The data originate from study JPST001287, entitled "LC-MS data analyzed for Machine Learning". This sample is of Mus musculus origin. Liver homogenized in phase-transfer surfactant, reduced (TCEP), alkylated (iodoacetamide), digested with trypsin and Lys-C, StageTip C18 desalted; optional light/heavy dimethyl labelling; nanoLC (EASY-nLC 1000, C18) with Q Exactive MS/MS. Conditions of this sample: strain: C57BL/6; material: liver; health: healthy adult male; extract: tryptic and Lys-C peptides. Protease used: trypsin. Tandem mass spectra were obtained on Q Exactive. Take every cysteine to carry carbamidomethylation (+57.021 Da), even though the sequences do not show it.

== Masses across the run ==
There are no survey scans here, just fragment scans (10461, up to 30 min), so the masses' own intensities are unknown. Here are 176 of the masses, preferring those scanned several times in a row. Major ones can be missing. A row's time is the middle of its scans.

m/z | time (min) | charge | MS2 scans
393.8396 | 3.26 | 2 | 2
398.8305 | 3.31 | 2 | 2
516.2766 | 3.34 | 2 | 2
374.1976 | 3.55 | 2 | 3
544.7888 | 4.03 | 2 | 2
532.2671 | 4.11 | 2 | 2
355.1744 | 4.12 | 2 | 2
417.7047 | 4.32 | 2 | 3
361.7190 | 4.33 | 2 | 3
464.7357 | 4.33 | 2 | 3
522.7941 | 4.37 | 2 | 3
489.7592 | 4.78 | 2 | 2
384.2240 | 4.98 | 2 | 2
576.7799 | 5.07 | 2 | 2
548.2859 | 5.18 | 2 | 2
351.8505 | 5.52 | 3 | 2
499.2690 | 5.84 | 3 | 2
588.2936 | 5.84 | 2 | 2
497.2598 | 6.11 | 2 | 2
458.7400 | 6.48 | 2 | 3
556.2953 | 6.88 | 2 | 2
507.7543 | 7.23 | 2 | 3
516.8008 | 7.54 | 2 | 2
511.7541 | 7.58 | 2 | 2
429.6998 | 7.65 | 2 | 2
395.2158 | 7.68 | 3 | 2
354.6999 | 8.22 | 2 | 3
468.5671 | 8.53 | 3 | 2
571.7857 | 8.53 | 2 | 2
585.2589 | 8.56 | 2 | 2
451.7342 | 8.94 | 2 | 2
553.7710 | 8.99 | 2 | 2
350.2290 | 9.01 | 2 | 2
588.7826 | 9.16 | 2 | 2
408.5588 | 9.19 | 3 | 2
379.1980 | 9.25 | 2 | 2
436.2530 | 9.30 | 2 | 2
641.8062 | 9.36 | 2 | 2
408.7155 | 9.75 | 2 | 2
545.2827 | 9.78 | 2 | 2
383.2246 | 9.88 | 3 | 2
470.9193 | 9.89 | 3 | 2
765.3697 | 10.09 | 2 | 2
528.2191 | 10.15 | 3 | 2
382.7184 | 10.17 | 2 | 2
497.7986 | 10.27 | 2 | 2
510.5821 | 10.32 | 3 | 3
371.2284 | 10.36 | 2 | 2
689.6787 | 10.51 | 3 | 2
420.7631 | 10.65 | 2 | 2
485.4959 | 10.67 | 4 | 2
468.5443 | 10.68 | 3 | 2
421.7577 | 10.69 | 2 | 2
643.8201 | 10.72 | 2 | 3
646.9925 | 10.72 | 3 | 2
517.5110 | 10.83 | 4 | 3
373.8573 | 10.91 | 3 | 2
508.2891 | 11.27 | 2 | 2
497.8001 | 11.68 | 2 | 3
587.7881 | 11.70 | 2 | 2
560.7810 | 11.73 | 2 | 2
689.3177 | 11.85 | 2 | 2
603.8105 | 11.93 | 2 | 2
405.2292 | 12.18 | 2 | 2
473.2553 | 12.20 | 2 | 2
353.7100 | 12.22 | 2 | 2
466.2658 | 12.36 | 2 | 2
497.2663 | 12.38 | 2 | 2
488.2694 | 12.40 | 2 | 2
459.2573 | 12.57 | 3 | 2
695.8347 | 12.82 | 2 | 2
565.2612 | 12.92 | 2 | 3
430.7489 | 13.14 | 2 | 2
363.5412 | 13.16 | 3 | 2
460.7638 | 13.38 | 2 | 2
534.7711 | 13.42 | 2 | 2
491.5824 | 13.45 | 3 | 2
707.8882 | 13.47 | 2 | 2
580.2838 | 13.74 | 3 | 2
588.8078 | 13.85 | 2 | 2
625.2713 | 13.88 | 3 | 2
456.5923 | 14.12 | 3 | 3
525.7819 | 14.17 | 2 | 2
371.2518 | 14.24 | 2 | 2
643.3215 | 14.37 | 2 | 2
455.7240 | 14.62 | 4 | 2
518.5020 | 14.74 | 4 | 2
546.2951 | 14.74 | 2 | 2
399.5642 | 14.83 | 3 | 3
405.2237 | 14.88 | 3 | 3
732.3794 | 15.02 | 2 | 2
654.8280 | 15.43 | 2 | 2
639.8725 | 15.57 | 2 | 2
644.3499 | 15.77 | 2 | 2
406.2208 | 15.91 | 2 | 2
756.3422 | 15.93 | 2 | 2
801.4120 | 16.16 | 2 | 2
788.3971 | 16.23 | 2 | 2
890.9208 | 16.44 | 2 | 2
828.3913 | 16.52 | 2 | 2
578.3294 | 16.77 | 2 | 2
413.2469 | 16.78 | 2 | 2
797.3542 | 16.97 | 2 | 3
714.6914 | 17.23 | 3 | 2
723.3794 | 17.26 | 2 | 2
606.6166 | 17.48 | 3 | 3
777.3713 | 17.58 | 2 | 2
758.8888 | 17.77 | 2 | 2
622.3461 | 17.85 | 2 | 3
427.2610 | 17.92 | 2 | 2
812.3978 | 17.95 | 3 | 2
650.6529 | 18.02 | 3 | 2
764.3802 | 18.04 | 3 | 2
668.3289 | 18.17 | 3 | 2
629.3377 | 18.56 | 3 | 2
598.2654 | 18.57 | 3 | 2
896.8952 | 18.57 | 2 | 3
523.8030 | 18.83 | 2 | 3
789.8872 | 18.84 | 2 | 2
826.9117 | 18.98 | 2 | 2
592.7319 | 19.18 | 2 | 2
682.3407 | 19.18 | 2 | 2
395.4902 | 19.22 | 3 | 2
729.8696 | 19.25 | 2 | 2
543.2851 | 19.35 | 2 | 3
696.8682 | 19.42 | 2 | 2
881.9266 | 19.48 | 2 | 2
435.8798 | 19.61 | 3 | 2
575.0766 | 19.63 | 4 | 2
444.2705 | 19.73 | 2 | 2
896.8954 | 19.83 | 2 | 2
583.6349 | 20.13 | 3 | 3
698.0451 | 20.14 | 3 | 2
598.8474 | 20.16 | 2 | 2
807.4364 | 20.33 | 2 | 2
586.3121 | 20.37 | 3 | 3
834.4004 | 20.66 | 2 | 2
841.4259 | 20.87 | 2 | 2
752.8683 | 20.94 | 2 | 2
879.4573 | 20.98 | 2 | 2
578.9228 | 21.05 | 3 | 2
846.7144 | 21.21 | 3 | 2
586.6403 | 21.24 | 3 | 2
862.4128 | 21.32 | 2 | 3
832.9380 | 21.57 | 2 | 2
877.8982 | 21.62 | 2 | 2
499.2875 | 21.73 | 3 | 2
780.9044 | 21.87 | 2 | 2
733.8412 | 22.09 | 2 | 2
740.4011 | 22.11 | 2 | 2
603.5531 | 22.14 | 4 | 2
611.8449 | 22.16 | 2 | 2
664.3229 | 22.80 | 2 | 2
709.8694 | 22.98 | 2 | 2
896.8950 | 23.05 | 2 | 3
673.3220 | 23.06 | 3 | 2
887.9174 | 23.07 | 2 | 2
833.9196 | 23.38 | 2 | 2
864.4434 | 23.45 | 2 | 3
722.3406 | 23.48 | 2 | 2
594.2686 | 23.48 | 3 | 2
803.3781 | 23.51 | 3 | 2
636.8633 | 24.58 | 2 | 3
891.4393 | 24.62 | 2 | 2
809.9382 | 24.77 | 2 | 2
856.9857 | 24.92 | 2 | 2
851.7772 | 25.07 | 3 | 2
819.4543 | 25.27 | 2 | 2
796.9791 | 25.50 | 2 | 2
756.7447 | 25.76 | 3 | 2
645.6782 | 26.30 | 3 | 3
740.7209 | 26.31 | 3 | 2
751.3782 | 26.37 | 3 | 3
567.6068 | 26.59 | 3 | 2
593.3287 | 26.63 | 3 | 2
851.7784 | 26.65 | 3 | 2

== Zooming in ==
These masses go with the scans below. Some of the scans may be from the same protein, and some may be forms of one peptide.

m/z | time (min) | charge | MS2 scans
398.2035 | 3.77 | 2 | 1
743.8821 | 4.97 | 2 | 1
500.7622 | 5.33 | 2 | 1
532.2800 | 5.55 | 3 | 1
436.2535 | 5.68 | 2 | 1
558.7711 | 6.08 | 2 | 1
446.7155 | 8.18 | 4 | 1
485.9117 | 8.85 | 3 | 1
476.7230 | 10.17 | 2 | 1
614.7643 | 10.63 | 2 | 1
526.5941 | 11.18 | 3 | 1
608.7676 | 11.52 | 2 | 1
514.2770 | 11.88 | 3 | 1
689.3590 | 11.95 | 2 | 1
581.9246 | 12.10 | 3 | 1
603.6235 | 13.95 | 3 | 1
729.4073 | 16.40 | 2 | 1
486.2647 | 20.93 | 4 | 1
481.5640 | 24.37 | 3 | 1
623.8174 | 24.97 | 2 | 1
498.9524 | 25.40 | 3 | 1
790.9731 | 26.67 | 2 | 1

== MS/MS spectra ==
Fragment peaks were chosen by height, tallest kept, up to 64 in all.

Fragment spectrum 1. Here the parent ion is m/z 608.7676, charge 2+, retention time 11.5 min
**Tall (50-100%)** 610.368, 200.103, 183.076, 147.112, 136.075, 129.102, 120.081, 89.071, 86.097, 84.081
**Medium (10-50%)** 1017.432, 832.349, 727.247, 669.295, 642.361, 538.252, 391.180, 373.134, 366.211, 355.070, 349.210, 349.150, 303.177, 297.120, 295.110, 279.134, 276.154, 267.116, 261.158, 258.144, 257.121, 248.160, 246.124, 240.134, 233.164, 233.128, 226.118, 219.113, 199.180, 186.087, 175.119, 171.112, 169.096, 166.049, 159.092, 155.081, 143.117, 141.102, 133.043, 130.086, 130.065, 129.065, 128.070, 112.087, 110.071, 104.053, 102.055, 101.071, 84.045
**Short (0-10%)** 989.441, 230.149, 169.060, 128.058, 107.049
Proposed peptide: AQGQYMFDEK
Confidence in the match: 0.99
From: Ethanolamine-phosphate phospho-lyase (Etnppl, Q8BWU8)
Assigned peaks: 84.045 imm E-H2O; 84.081 imm K-NH3; 101.071 imm Q; 102.055 imm E; 104.053 imm M; 120.081 imm F; 129.102 y1-H2O; 130.086 y1-NH3; 136.075 imm Y; 147.112 y1; 183.076 b2-NH3; 200.103 b2; 257.121 b3; 258.144 y2-H2O; 276.154 y2; 349.150 int GQY; 391.180 y3; 538.252 y4; 669.295 y5; 832.349 y6; 1017.432 y8

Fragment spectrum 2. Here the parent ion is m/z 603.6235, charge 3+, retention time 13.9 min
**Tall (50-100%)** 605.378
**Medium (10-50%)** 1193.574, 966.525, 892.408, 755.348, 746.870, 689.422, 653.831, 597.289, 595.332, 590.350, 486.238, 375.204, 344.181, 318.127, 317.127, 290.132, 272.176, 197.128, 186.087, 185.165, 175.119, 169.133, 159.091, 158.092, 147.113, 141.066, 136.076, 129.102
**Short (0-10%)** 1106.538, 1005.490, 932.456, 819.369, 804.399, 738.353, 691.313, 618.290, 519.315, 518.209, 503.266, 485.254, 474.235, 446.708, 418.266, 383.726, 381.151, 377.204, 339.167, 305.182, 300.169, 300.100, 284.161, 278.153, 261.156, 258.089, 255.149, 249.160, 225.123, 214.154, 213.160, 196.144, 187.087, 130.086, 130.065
Proposed peptide: NAMWLSTIHHDQPMK
Confidence in the match: 0.99
From: a variant or close relative of UDP-glucuronosyltransferase 2B17 (Ugt2b17, P17717)
Assigned peaks: 129.102 y1-H2O; 130.086 y1-NH3; 147.113 y1; 158.092 a2; 159.091 imm W; 186.087 b2; 278.153 y2; 300.100 b3-NH3; 317.127 b3; 375.204 y3; 381.151 int HDQ; 446.708 y7++; 485.254 y4-H2O; 486.238 y4-NH3; 503.266 y4; 518.209 int HHDQ; 597.289 y10++; 618.290 y5; 653.831 y11++; 738.353 y12-NH3++; 746.870 y12++; 755.348 y6; 892.408 y7; 1005.490 y8; 1106.538 y9; 1193.574 y10

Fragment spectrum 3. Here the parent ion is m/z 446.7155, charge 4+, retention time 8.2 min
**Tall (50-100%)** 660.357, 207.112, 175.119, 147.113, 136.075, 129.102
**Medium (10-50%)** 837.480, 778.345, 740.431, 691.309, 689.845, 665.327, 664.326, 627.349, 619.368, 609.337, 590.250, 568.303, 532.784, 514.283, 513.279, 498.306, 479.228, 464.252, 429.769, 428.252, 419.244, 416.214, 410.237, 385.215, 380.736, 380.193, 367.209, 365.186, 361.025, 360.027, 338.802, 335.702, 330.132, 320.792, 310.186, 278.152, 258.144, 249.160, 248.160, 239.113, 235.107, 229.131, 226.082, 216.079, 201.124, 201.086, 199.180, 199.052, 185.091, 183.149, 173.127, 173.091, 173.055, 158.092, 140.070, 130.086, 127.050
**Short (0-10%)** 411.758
Proposed peptide: FKVEYHAGGSTQNSMK
Confidence in the match: 0.90
From: Adenosine kinase (Adk, P55264)
Assigned peaks: 129.102 y1-H2O; 130.086 y1-NH3; 136.075 imm Y; 147.113 y1; 278.152 y2; 365.186 y3; 479.228 y4; 590.250 y5-NH3; 691.309 y6-NH3; 778.345 y7-NH3
Probably mixed in: GDNQSPIELHTK/3 at m/z 446.89, with 173.055 b2; 248.160 y2; 498.306 y4; 627.349 y5; 740.431 y6; 837.480 y7

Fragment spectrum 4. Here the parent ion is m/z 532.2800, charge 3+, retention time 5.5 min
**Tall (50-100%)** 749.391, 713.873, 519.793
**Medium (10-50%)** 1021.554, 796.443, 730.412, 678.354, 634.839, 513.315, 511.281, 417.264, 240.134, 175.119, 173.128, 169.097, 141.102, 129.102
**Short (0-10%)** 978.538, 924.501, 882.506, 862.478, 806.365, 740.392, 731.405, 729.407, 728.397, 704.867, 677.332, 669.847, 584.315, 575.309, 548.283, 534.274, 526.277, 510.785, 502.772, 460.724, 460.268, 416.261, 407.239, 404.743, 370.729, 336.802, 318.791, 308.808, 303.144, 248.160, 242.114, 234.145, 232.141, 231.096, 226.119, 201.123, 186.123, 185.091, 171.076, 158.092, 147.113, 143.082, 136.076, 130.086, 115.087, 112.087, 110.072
Proposed peptide: PAASTEPQGSRPALGR
Confidence in the match: 0.99
From: START domain-containing protein 10 (Stard10, Q9JMD3)
Assigned peaks: 112.087 imm R-NH3; 115.087 int AA-CO; 141.102 a2; 143.082 int AA; 158.092 y1-NH3; 169.097 b2; 175.119 y1; 226.119 int PQ; 231.096 int TE; 232.141 y2; 240.134 b3; 407.239 y8++; 416.261 y4; 510.785 y10-H2O++; 511.281 y10-NH3++; 513.315 y5; 519.793 y10++; 526.277 parent-H2O+++; 575.309 y11-H2O++; 584.315 y11++; 634.839 y12++; 669.847 y13-NH3++; 678.354 y13++; 704.867 y14-H2O++; 713.873 y14++; 740.392 y15-H2O++; 749.391 y15++; 796.443 y8-NH3; 924.501 y9-NH3; 1021.554 y10-NH3

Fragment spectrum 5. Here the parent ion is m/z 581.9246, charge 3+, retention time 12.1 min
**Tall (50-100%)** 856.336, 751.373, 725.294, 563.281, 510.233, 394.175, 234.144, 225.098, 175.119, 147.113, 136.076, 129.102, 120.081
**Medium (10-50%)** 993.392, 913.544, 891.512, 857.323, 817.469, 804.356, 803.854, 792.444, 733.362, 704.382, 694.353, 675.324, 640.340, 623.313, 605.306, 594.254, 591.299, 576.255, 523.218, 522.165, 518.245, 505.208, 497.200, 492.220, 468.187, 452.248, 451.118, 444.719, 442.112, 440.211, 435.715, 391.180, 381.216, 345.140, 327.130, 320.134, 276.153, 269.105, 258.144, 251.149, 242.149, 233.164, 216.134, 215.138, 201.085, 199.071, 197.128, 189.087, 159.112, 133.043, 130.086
Proposed peptide: HSVGELQHMMAECSK
Confidence in the match: 0.99
From: Carnitine O-palmitoyltransferase 2, mitochondrial (Cpt2, P52825)
Assigned peaks: 129.102 y1-H2O; 130.086 y1-NH3; 133.043 imm C(cam); 147.113 y1; 201.085 int AE; 216.134 y2-H2O; 225.098 b2; 234.144 y2; 242.149 int LQ; 269.105 int HM; 394.175 y3; 435.715 b8-H2O++; 444.719 b8++; 492.220 b5-H2O; 497.200 y8++; 505.208 y4-H2O; 510.233 b5; 523.218 y4; 594.254 y5; 605.306 b6-H2O; 623.313 b6; 725.294 y6; 733.362 b7-H2O; 751.373 b7; 803.854 y14++; 804.356 y14++ 13C; 856.336 y7; 993.392 y8

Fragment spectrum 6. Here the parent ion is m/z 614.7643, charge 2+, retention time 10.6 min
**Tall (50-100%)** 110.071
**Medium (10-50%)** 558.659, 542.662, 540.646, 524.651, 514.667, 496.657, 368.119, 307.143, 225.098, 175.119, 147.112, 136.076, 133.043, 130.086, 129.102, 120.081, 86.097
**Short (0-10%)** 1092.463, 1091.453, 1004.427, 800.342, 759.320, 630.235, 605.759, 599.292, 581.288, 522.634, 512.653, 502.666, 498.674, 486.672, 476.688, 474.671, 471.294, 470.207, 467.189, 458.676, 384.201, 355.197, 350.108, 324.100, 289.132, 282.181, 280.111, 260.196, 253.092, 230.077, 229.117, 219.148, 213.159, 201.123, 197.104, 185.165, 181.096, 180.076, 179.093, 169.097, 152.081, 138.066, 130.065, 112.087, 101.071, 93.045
Proposed peptide: HSGFGLCYCK
Confidence in the match: 0.99
From: Flavin-containing monooxygenase 1 (Fmo1, P50285)
Assigned peaks: 86.097 imm L/I; 110.071 imm H; 120.081 imm F; 129.102 y1-H2O; 130.086 y1-NH3; 133.043 imm C(cam); 136.076 imm Y; 147.112 y1; 197.104 a2; 225.098 b2; 289.132 y2-H2O; 307.143 y2; 324.100 int CY; 470.207 y3; 599.292 b6; 605.759 parent-H2O++; 630.235 y4; 759.320 b7; 800.342 y6; 1004.427 y8; 1091.453 y9; 1092.463 y9 13C

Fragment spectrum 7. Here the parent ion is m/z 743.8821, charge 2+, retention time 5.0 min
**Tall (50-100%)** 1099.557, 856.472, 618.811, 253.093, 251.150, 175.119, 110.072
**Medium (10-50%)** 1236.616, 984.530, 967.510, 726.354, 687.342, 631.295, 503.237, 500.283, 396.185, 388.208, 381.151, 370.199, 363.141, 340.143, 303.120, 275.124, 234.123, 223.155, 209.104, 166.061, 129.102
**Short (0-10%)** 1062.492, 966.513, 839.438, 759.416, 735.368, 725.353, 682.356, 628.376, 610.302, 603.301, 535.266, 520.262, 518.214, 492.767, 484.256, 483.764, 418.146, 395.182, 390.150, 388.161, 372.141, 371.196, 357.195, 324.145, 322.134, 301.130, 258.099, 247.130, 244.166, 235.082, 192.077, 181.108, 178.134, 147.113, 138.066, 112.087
Proposed peptide: IHHDQPMKPLDR
Confidence in the match: 0.99
From: UDP-glucuronosyltransferase 2B17 (Ugt2b17, P17717)
Assigned peaks: 110.072 imm H; 112.087 imm R-NH3; 175.119 y1; 223.155 a2; 247.130 int HH-CO; 251.150 b2; 253.093 int HD; 275.124 int HH; 357.195 int PMK; 370.199 b3-H2O; 381.151 int HDQ; 388.208 b3; 390.150 int HHD; 483.764 y8-H2O++; 484.256 y8-NH3++; 492.767 y8++; 500.283 y4; 503.237 b4; 518.214 int HHDQ; 603.301 a5; 610.302 y10-NH3++; 618.811 y10++; 628.376 y5; 631.295 b5; 682.356 int PMKPLD; 687.342 y11++; 735.368 parent-NH3++; 759.416 y6; 839.438 y7-NH3; 856.472 y7; 966.513 y8-H2O; 967.510 y8-NH3; 984.530 y8; 1099.557 y9; 1236.616 y10

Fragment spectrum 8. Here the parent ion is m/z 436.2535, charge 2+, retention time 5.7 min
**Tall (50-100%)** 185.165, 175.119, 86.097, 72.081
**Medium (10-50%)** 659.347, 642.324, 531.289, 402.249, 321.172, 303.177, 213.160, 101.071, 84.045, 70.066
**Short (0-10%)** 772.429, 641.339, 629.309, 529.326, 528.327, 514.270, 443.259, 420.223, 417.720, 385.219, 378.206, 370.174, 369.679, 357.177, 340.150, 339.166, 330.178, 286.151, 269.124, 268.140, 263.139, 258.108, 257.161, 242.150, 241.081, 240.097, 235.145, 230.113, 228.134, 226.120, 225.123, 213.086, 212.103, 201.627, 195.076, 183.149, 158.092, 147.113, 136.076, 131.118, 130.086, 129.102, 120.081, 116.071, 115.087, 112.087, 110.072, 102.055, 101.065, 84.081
Proposed peptide: VLQEVQR
Confidence in the match: 0.99
From: Thiol S-methyltransferase TMT1B (Tmt1b, Q9DD20)
Assigned peaks: 72.081 imm V; 84.045 imm E-H2O; 86.097 imm L/I; 101.071 imm Q; 102.055 imm E; 112.087 imm R-NH3; 158.092 y1-NH3; 175.119 y1; 185.165 a2; 213.160 b2; 228.134 int VQ; 230.113 int QE-CO; 240.097 int QE-H2O; 242.150 int LQ; 258.108 int QE; 286.151 y2-NH3; 303.177 y2; 321.172 y5-H2O++; 330.178 y5++; 339.166 int QEV-H2O; 357.177 int QEV; 378.206 y6-NH3++; 385.219 y3-NH3; 402.249 y3; 531.289 y4; 641.339 y5-H2O; 642.324 y5-NH3; 659.347 y5; 772.429 y6

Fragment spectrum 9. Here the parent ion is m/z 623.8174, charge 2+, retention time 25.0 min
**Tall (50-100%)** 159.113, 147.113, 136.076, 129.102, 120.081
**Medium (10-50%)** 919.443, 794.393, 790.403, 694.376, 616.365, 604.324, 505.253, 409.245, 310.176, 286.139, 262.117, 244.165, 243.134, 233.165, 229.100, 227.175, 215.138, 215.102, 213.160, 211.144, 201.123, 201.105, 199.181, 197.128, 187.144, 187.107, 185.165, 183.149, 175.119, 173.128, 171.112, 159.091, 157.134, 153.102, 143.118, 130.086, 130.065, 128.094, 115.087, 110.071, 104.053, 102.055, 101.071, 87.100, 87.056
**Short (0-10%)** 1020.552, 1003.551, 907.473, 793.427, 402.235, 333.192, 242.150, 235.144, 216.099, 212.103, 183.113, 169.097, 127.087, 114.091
Proposed peptide: DVLEWVACVR
Confidence in the match: 0.99
From: Prolyl endopeptidase (Prep, Q9QUR6)
Assigned peaks: 102.055 imm E; 159.091 imm W; 175.119 y1; 187.107 a2; 215.102 b2; 310.176 b3-H2O; 505.253 y4; 604.324 y5; 790.403 y6; 919.443 y7

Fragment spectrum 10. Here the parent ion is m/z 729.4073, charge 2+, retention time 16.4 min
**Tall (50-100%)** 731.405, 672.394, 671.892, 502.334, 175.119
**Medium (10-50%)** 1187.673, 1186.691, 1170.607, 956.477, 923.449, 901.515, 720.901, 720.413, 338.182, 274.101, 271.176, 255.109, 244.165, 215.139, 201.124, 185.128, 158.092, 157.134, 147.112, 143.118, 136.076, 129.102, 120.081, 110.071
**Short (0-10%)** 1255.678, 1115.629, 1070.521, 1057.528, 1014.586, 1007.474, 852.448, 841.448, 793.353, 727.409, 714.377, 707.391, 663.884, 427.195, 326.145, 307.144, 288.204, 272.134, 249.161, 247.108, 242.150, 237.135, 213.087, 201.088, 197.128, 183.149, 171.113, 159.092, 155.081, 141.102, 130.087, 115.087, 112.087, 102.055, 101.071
Proposed peptide: DRATLGINDTLIR
Confidence in the match: 0.99
From: Cystathionine gamma-lyase (Cth, Q8VCN5)
Assigned peaks: 112.087 imm R-NH3; 143.118 int LG-CO; 158.092 y1-NH3; 171.113 int LG; 175.119 y1; 197.128 int TL-H2O; 215.139 int TL; 255.109 b2-NH3; 271.176 y2-NH3; 272.134 b2; 288.204 y2; 326.145 b3-NH3; 427.195 b4-NH3; 502.334 y4; 671.892 y12++; 672.394 y12++ 13C; 714.377 y6-NH3; 720.413 parent-H2O++; 720.901 parent-NH3++; 727.409 b7; 731.405 y6; 841.448 b8; 901.515 y8; 956.477 b9; 1014.586 y9; 1057.528 b10; 1115.629 y10; 1170.607 b11; 1186.691 y11

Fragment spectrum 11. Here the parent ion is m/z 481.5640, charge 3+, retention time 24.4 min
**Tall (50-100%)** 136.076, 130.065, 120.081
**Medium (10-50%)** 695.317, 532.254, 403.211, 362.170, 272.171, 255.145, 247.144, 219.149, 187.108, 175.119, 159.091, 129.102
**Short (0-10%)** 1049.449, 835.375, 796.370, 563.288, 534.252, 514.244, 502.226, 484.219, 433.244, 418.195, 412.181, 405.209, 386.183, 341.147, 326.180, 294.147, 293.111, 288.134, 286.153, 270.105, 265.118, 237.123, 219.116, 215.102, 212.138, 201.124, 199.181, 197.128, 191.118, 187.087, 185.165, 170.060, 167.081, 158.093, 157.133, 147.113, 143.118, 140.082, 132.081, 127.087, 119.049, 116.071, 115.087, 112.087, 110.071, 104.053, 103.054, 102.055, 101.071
Proposed peptide: FVDVWTYEMPR
Confidence in the match: 0.99
From: UDP-glucuronosyltransferase 2B17 (Ugt2b17, P17717)
Assigned peaks: 102.055 imm E; 104.053 imm M; 112.087 imm R-NH3; 120.081 imm F; 136.076 imm Y; 158.093 y1-NH3; 159.091 imm W; 175.119 y1; 187.108 int VD-CO; 215.102 int VD; 219.149 a2; 237.123 int TY-CO; 247.144 b2; 255.145 y2-NH3; 265.118 int TY; 272.171 y2; 286.153 int VW; 288.134 int WT; 293.111 int YE; 362.170 b3; 386.183 y3-NH3; 403.211 y3; 502.226 int DVWT; 514.244 y4-H2O; 532.254 y4; 695.317 y5; 796.370 y6

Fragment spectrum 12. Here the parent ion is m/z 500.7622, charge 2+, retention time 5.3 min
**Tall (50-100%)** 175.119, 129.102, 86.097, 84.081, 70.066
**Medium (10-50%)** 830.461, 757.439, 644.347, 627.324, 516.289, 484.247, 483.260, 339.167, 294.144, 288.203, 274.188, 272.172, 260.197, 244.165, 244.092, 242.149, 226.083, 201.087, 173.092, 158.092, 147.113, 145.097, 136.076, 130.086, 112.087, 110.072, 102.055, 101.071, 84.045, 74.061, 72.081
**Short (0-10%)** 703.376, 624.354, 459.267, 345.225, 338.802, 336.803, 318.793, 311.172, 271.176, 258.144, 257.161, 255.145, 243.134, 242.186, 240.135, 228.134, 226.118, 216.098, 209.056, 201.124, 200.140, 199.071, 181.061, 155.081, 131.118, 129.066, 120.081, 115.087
Proposed peptide: ENLQGNAVR
Confidence in the match: 0.99
From: Ethanolamine-phosphate phospho-lyase (Etnppl, Q8BWU8)
Assigned peaks: 72.081 imm V; 84.045 imm E-H2O; 86.097 imm L/I; 101.071 imm Q; 102.055 a1; 112.087 imm R-NH3; 158.092 y1-NH3; 175.119 y1; 216.098 a2; 226.083 b2-H2O; 244.092 b2; 257.161 y2-NH3; 274.188 y2; 339.167 b3-H2O; 345.225 y3; 459.267 y4; 516.289 y5; 627.324 y6-NH3; 644.347 y6

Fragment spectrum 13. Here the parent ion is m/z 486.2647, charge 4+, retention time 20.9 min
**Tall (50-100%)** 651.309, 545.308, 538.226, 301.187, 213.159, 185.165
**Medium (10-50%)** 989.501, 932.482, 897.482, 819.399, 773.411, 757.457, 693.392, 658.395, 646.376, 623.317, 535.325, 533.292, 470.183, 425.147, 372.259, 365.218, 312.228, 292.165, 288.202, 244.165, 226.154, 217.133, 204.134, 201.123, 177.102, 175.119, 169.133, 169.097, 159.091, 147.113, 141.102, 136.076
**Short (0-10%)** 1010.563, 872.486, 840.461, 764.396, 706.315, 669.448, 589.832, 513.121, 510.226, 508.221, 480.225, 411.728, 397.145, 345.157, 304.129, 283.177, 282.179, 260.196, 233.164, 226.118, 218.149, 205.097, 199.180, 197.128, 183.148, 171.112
Proposed peptide: LN[+0.9840]DGHLIPALGFGTYKPK
Confidence in the match: 0.95
From: Aldo-keto reductase family 1 member C13 (Akr1c13, Q8VC28)
Assigned peaks: 136.076 imm Y; 147.113 y1; 201.123 a2; 226.154 y2-H2O; 244.165 y2; 282.179 int IPA; 372.259 y3; 411.728 y7-H2O++; 510.226 a5; 535.325 y4; 538.226 b5; 589.832 y11++; 623.317 a6; 646.376 y12++; 651.309 b6; 693.392 y6; 764.396 b7; 840.461 y7; 897.482 y8; 932.482 b9; 1010.563 y9

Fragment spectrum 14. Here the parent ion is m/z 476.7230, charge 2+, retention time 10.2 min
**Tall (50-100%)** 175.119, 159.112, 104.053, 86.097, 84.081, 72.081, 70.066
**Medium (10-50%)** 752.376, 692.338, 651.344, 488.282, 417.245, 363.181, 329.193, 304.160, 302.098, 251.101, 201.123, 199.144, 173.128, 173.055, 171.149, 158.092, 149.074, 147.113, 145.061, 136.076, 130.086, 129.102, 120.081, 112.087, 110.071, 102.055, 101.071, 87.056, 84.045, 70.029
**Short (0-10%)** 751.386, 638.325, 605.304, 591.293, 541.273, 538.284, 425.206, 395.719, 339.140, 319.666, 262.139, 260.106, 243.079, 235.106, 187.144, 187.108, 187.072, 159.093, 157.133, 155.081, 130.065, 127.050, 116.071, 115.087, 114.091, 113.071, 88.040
Proposed peptide: TSNM[+15.9949]ENIK
Confidence in the match: 0.55
From: Histamine N-methyltransferase (Hnmt, Q91VF2), if the peptide is right
Assigned peaks: 84.045 imm E-H2O; 84.081 imm K-NH3; 86.097 imm L/I; 87.056 imm N; 102.055 imm E; 104.053 imm M; 129.102 y1-H2O; 130.086 y1-NH3; 147.113 y1

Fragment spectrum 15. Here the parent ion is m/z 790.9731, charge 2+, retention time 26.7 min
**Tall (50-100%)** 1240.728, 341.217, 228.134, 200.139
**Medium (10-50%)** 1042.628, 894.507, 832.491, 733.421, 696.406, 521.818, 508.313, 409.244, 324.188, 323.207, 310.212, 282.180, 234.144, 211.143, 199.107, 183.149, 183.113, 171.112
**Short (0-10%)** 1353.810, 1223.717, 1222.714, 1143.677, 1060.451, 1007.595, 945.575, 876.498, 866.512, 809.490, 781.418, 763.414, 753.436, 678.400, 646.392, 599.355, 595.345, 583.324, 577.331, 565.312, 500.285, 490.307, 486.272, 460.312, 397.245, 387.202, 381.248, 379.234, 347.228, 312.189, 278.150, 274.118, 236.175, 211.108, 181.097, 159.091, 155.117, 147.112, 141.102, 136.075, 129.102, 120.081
Proposed peptide: NLLPTPIVSWLISK
Confidence in the match: 0.99
From: Flavin-containing monooxygenase 1 (Fmo1, P50285)
Assigned peaks: 129.102 y1-H2O; 147.112 y1; 159.091 imm W; 171.112 int PT-CO; 181.097 int PT-H2O; 183.149 int LP-CO; 199.107 int PT; 200.139 a2; 211.108 b2-NH3; 211.143 int LP; 228.134 b2; 234.144 y2; 274.118 int SW; 310.212 int PIV; 312.189 int LPT; 323.207 b3-H2O; 324.188 b3-NH3; 341.217 b3; 347.228 y3; 387.202 int SWL; 397.245 int PIVS; 409.244 int LPTP; 460.312 y4; 486.272 int IVSW; 500.285 int SWLI; 508.313 int PTPIV; 521.818 y9++; 583.324 int PIVSW; 595.345 int PTPIVS; 646.392 y5; 696.406 int PIVSWL; 733.421 y6; 832.491 y7; 945.575 y8; 1042.628 y9; 1143.677 y10; 1222.714 y11-H2O; 1223.717 y11-H2O 13C; 1240.728 y11; 1353.810 y12

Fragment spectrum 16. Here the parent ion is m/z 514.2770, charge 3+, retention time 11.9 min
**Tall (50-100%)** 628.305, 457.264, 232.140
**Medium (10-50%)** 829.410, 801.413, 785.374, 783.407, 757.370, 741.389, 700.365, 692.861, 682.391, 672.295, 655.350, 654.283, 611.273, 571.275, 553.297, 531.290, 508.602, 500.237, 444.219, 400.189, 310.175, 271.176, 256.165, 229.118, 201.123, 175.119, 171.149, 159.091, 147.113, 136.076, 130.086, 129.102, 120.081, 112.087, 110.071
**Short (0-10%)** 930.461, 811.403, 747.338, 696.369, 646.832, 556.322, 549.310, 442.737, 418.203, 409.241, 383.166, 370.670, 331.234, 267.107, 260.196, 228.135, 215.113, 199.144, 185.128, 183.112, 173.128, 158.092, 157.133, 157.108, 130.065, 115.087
Proposed peptide: RGGELDISLRPDGR
Confidence in the match: 0.99
From: Phenazine biosynthesis-like domain-containing protein 1 (Pbld1, Q9DCG6)
Assigned peaks: 112.087 imm R-NH3; 157.108 y1-H2O; 158.092 y1-NH3; 173.128 int IS-CO; 175.119 y1; 183.112 int IS-H2O; 201.123 int IS; 215.113 y2-NH3; 232.140 y2; 383.166 b4-NH3; 400.189 b4; 444.219 y4; 457.264 y8++; 508.602 parent-NH3+++; 549.310 b10++; 611.273 b6-NH3; 628.305 b6; 646.832 b12-NH3++; 655.350 b12++; 692.861 y13++; 741.389 b7; 783.407 y7-NH3
Probably mixed in: VETFSGVYK/2 at m/z 515.27, with 147.113 y1; 229.118 b2; 310.175 y2; 409.241 y3; 553.297 y5; 700.365 y6; 801.413 y7; 930.461 y8

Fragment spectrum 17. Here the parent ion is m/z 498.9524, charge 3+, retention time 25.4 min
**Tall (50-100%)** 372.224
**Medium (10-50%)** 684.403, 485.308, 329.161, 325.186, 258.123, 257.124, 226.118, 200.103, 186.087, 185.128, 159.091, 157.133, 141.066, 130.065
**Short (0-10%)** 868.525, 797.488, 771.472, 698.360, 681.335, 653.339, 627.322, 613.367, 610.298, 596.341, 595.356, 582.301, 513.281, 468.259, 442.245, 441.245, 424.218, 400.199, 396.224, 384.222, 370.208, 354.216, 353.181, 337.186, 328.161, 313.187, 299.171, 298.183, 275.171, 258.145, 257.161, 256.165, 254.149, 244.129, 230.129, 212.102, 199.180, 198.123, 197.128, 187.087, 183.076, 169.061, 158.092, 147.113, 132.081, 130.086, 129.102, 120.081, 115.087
Proposed peptide: ANAIAWALAQIPQK
Confidence in the match: 0.99
From: UDP-glucuronosyltransferase 2B17 (Ugt2b17, P17717)
Assigned peaks: 129.102 y1-H2O; 130.086 y1-NH3; 147.113 y1; 157.133 int AI-CO; 158.092 a2; 159.091 imm W; 169.061 b2-NH3; 185.128 int AI; 186.087 b2; 198.123 int PQ-CO; 200.103 int AQ; 226.118 int PQ; 230.129 int AW-CO; 256.165 int AIA; 257.124 b3; 257.161 y2-H2O; 258.123 int AW; 258.145 y2-NH3; 275.171 y2; 299.171 int NAI; 313.187 int LAQ; 329.161 int AWA; 353.181 b4-NH3; 354.216 y3-H2O; 370.208 b4; 372.224 y3; 384.222 int ALAQ; 424.218 b5-NH3; 441.245 b5; 442.245 int AIAW; 485.308 y4; 596.341 y5-NH3; 610.298 b6-NH3; 613.367 y5; 627.322 b6; 681.335 b7-NH3; 684.403 y6; 698.360 b7; 797.488 y7; 868.525 y8

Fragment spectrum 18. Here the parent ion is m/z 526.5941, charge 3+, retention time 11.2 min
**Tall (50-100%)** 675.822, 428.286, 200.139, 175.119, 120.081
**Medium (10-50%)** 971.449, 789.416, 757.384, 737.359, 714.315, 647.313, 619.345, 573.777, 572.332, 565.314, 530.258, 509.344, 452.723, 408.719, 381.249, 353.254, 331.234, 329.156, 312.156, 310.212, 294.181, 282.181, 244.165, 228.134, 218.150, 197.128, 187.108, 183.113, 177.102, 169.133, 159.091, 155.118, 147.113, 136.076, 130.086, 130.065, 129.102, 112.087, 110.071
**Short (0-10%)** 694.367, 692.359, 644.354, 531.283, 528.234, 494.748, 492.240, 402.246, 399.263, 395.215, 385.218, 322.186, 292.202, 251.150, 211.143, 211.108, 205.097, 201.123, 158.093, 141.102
Proposed peptide: NLGFSAGDREENIR
Confidence in the match: 0.99
From: Bifunctional 3'-phosphoadenosine 5'-phosphosulfate synthase 2 (Papss2, O88428)
Assigned peaks: 112.087 imm R-NH3; 120.081 imm F; 158.093 y1-NH3; 175.119 y1; 200.139 a2; 211.108 b2-NH3; 228.134 b2; 329.156 int GDR; 385.218 y3-NH3; 402.246 y3; 408.719 y6++; 494.748 y8++; 530.258 y9++; 531.283 y4; 573.777 y10++; 647.313 b7; 675.822 y12++; 971.449 y8-NH3

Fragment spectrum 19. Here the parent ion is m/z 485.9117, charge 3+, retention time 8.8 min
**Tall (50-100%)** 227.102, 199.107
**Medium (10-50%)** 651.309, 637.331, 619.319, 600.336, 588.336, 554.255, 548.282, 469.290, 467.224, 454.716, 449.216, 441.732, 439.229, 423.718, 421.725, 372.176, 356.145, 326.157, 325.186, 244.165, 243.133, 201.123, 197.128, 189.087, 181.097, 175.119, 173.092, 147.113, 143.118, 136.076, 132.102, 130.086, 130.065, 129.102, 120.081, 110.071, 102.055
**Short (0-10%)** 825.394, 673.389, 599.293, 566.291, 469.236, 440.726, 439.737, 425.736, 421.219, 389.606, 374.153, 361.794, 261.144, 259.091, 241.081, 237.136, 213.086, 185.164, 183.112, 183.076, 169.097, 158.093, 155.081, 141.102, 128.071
Proposed peptide: ETVHVAPAPDTYR
Confidence in the match: 0.99
From: Ethanolamine-phosphate phospho-lyase (Etnppl, Q8BWU8)
Assigned peaks: 102.055 a1; 110.071 imm H; 136.076 imm Y; 158.093 y1-NH3; 175.119 y1; 213.086 b2-H2O; 326.157 y5++; 421.219 y3-H2O; 439.229 y3; 449.216 b4-H2O; 467.224 b4; 548.282 b5-H2O; 554.255 y4; 566.291 b5; 619.319 b6-H2O; 637.331 b6; 651.309 y5

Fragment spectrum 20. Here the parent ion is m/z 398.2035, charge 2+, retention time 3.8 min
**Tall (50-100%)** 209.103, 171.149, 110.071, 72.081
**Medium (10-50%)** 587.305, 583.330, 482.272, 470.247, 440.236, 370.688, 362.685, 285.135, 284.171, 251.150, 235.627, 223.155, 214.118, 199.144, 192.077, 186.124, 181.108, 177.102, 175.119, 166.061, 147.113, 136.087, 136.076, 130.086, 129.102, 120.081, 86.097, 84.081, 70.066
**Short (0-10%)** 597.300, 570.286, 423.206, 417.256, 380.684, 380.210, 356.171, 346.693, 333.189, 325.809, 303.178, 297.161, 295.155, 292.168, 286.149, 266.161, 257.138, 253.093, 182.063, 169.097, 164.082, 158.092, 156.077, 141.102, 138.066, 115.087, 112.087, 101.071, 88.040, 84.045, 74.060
Proposed peptide: HAIPDDK
Confidence in the match: 0.50
From: Endothelin-converting enzyme-like 1 (Ecel1, Q9JMI0), if the peptide is right
Assigned peaks: 70.066 imm P; 84.081 imm K-NH3; 86.097 imm L/I; 88.040 imm D; 110.071 imm H; 129.102 y1-H2O; 130.086 y1-NH3; 147.113 y1; 181.108 a2; 209.103 b2; 570.286 y5-NH3; 587.305 y5

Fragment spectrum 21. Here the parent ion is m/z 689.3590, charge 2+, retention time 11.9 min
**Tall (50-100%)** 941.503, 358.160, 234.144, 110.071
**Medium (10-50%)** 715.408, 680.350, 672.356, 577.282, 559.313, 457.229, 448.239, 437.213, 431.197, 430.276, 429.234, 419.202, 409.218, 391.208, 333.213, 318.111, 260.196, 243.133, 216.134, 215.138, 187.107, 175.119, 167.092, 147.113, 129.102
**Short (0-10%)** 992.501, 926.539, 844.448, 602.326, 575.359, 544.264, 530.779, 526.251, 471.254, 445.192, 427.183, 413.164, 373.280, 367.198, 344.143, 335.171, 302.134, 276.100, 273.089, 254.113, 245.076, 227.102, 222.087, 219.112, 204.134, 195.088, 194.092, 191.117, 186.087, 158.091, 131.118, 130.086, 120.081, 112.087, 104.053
Proposed peptide: ELGHPEIGDAIAR
Confidence in the match: 0.99
From: Farnesyl pyrophosphate synthase (Fdps, Q920E5)
Assigned peaks: 110.071 imm H; 112.087 imm R-NH3; 158.091 y1-NH3; 175.119 y1; 215.138 a2; 243.133 b2; 409.218 a4; 419.202 b4-H2O; 430.276 y4; 437.213 b4; 471.254 y9++; 530.779 y10-H2O++; 602.326 y6; 680.350 parent-H2O++; 715.408 y7; 844.448 y8; 941.503 y9

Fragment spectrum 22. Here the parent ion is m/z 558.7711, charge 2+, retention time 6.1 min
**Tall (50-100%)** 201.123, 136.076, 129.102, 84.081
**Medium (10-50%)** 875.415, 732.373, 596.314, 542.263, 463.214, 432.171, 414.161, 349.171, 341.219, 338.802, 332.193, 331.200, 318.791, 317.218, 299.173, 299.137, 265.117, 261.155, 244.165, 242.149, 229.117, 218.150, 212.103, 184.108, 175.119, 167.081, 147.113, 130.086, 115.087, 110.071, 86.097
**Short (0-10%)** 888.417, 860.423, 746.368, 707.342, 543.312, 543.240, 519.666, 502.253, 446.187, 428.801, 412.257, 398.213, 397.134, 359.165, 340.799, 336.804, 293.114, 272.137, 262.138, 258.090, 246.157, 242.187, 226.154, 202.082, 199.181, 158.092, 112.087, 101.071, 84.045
Proposed peptide: DLYEPTHGGK
Confidence in the match: 0.99
From: Bifunctional 3'-phosphoadenosine 5'-phosphosulfate synthase 2 (Papss2, O88428)
Assigned peaks: 84.045 imm E-H2O; 84.081 imm K-NH3; 86.097 imm L/I; 110.071 imm H; 129.102 y1-H2O; 130.086 y1-NH3; 136.076 imm Y; 147.113 y1; 201.123 a2; 229.117 b2; 261.155 y3; 398.213 y4; 596.314 y6; 707.342 y7-H2O; 888.417 y8

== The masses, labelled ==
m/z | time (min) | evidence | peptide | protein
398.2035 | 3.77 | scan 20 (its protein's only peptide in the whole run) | HAIPDDK (only a guess) | Ecel1, if the peptide is right (rests on one peptide)
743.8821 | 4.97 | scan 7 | IHHDQPMKPLDR | Ugt2b17
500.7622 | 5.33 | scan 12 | ENLQGNAVR | Etnppl
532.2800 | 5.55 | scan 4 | PAASTEPQGSRPALGR | Stard10
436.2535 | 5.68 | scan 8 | VLQEVQR | Tmt1b
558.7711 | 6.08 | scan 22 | DLYEPTHGGK | Papss2
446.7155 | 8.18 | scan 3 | FKVEYHAGGSTQNSMK | Adk
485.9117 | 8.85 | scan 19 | ETVHVAPAPDTYR | Etnppl
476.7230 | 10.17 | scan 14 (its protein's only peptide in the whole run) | TSNM[+15.9949]ENIK (uncertain) | Hnmt, if the peptide is right (rests on one peptide)
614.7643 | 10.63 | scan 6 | HSGFGLCYCK | Fmo1
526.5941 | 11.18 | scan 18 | NLGFSAGDREENIR | Papss2
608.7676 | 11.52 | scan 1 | AQGQYMFDEK | Etnppl
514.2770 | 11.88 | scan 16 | RGGELDISLRPDGR | Pbld1
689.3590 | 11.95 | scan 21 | ELGHPEIGDAIAR | Fdps
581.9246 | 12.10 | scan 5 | HSVGELQHMMAECSK | Cpt2
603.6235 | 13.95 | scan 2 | NAMWLSTIHHDQPMK | a variant or close relative of Ugt2b17
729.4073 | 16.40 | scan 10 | DRATLGINDTLIR | Cth
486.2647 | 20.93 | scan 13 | LN[+0.9840]DGHLIPALGFGTYKPK | Akr1c13
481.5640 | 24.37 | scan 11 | FVDVWTYEMPR | Ugt2b17
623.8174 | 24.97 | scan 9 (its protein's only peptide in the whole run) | DVLEWVACVR | Prep (rests on one peptide)
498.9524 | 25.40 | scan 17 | ANAIAWALAQIPQK | Ugt2b17
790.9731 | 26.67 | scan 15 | NLLPTPIVSWLISK | Fmo1

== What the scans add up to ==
- Scans 1, 12 and 19: 3 peptides of Ethanolamine-phosphate phospho-lyase (Etnppl, Q8BWU8). These scans cover residues 36-45, 163-175 and 330-338 of its 499 residues.
- Scans 2, 7, 11 and 17: 4 peptides of UDP-glucuronosyltransferase 2B17 (Ugt2b17, P17717) or of its close relatives.
- Scans 6 and 15: 2 peptides of Flavin-containing monooxygenase 1 (Fmo1, P50285). These scans cover residues 245-258 and 417-426 of its 532 residues.
- Scans 18 and 22: 2 peptides of Bifunctional 3'-phosphoadenosine 5'-phosphosulfate synthase 2 (Papss2, O88428). These scans cover residues 89-102 and 531-540 of its 621 residues.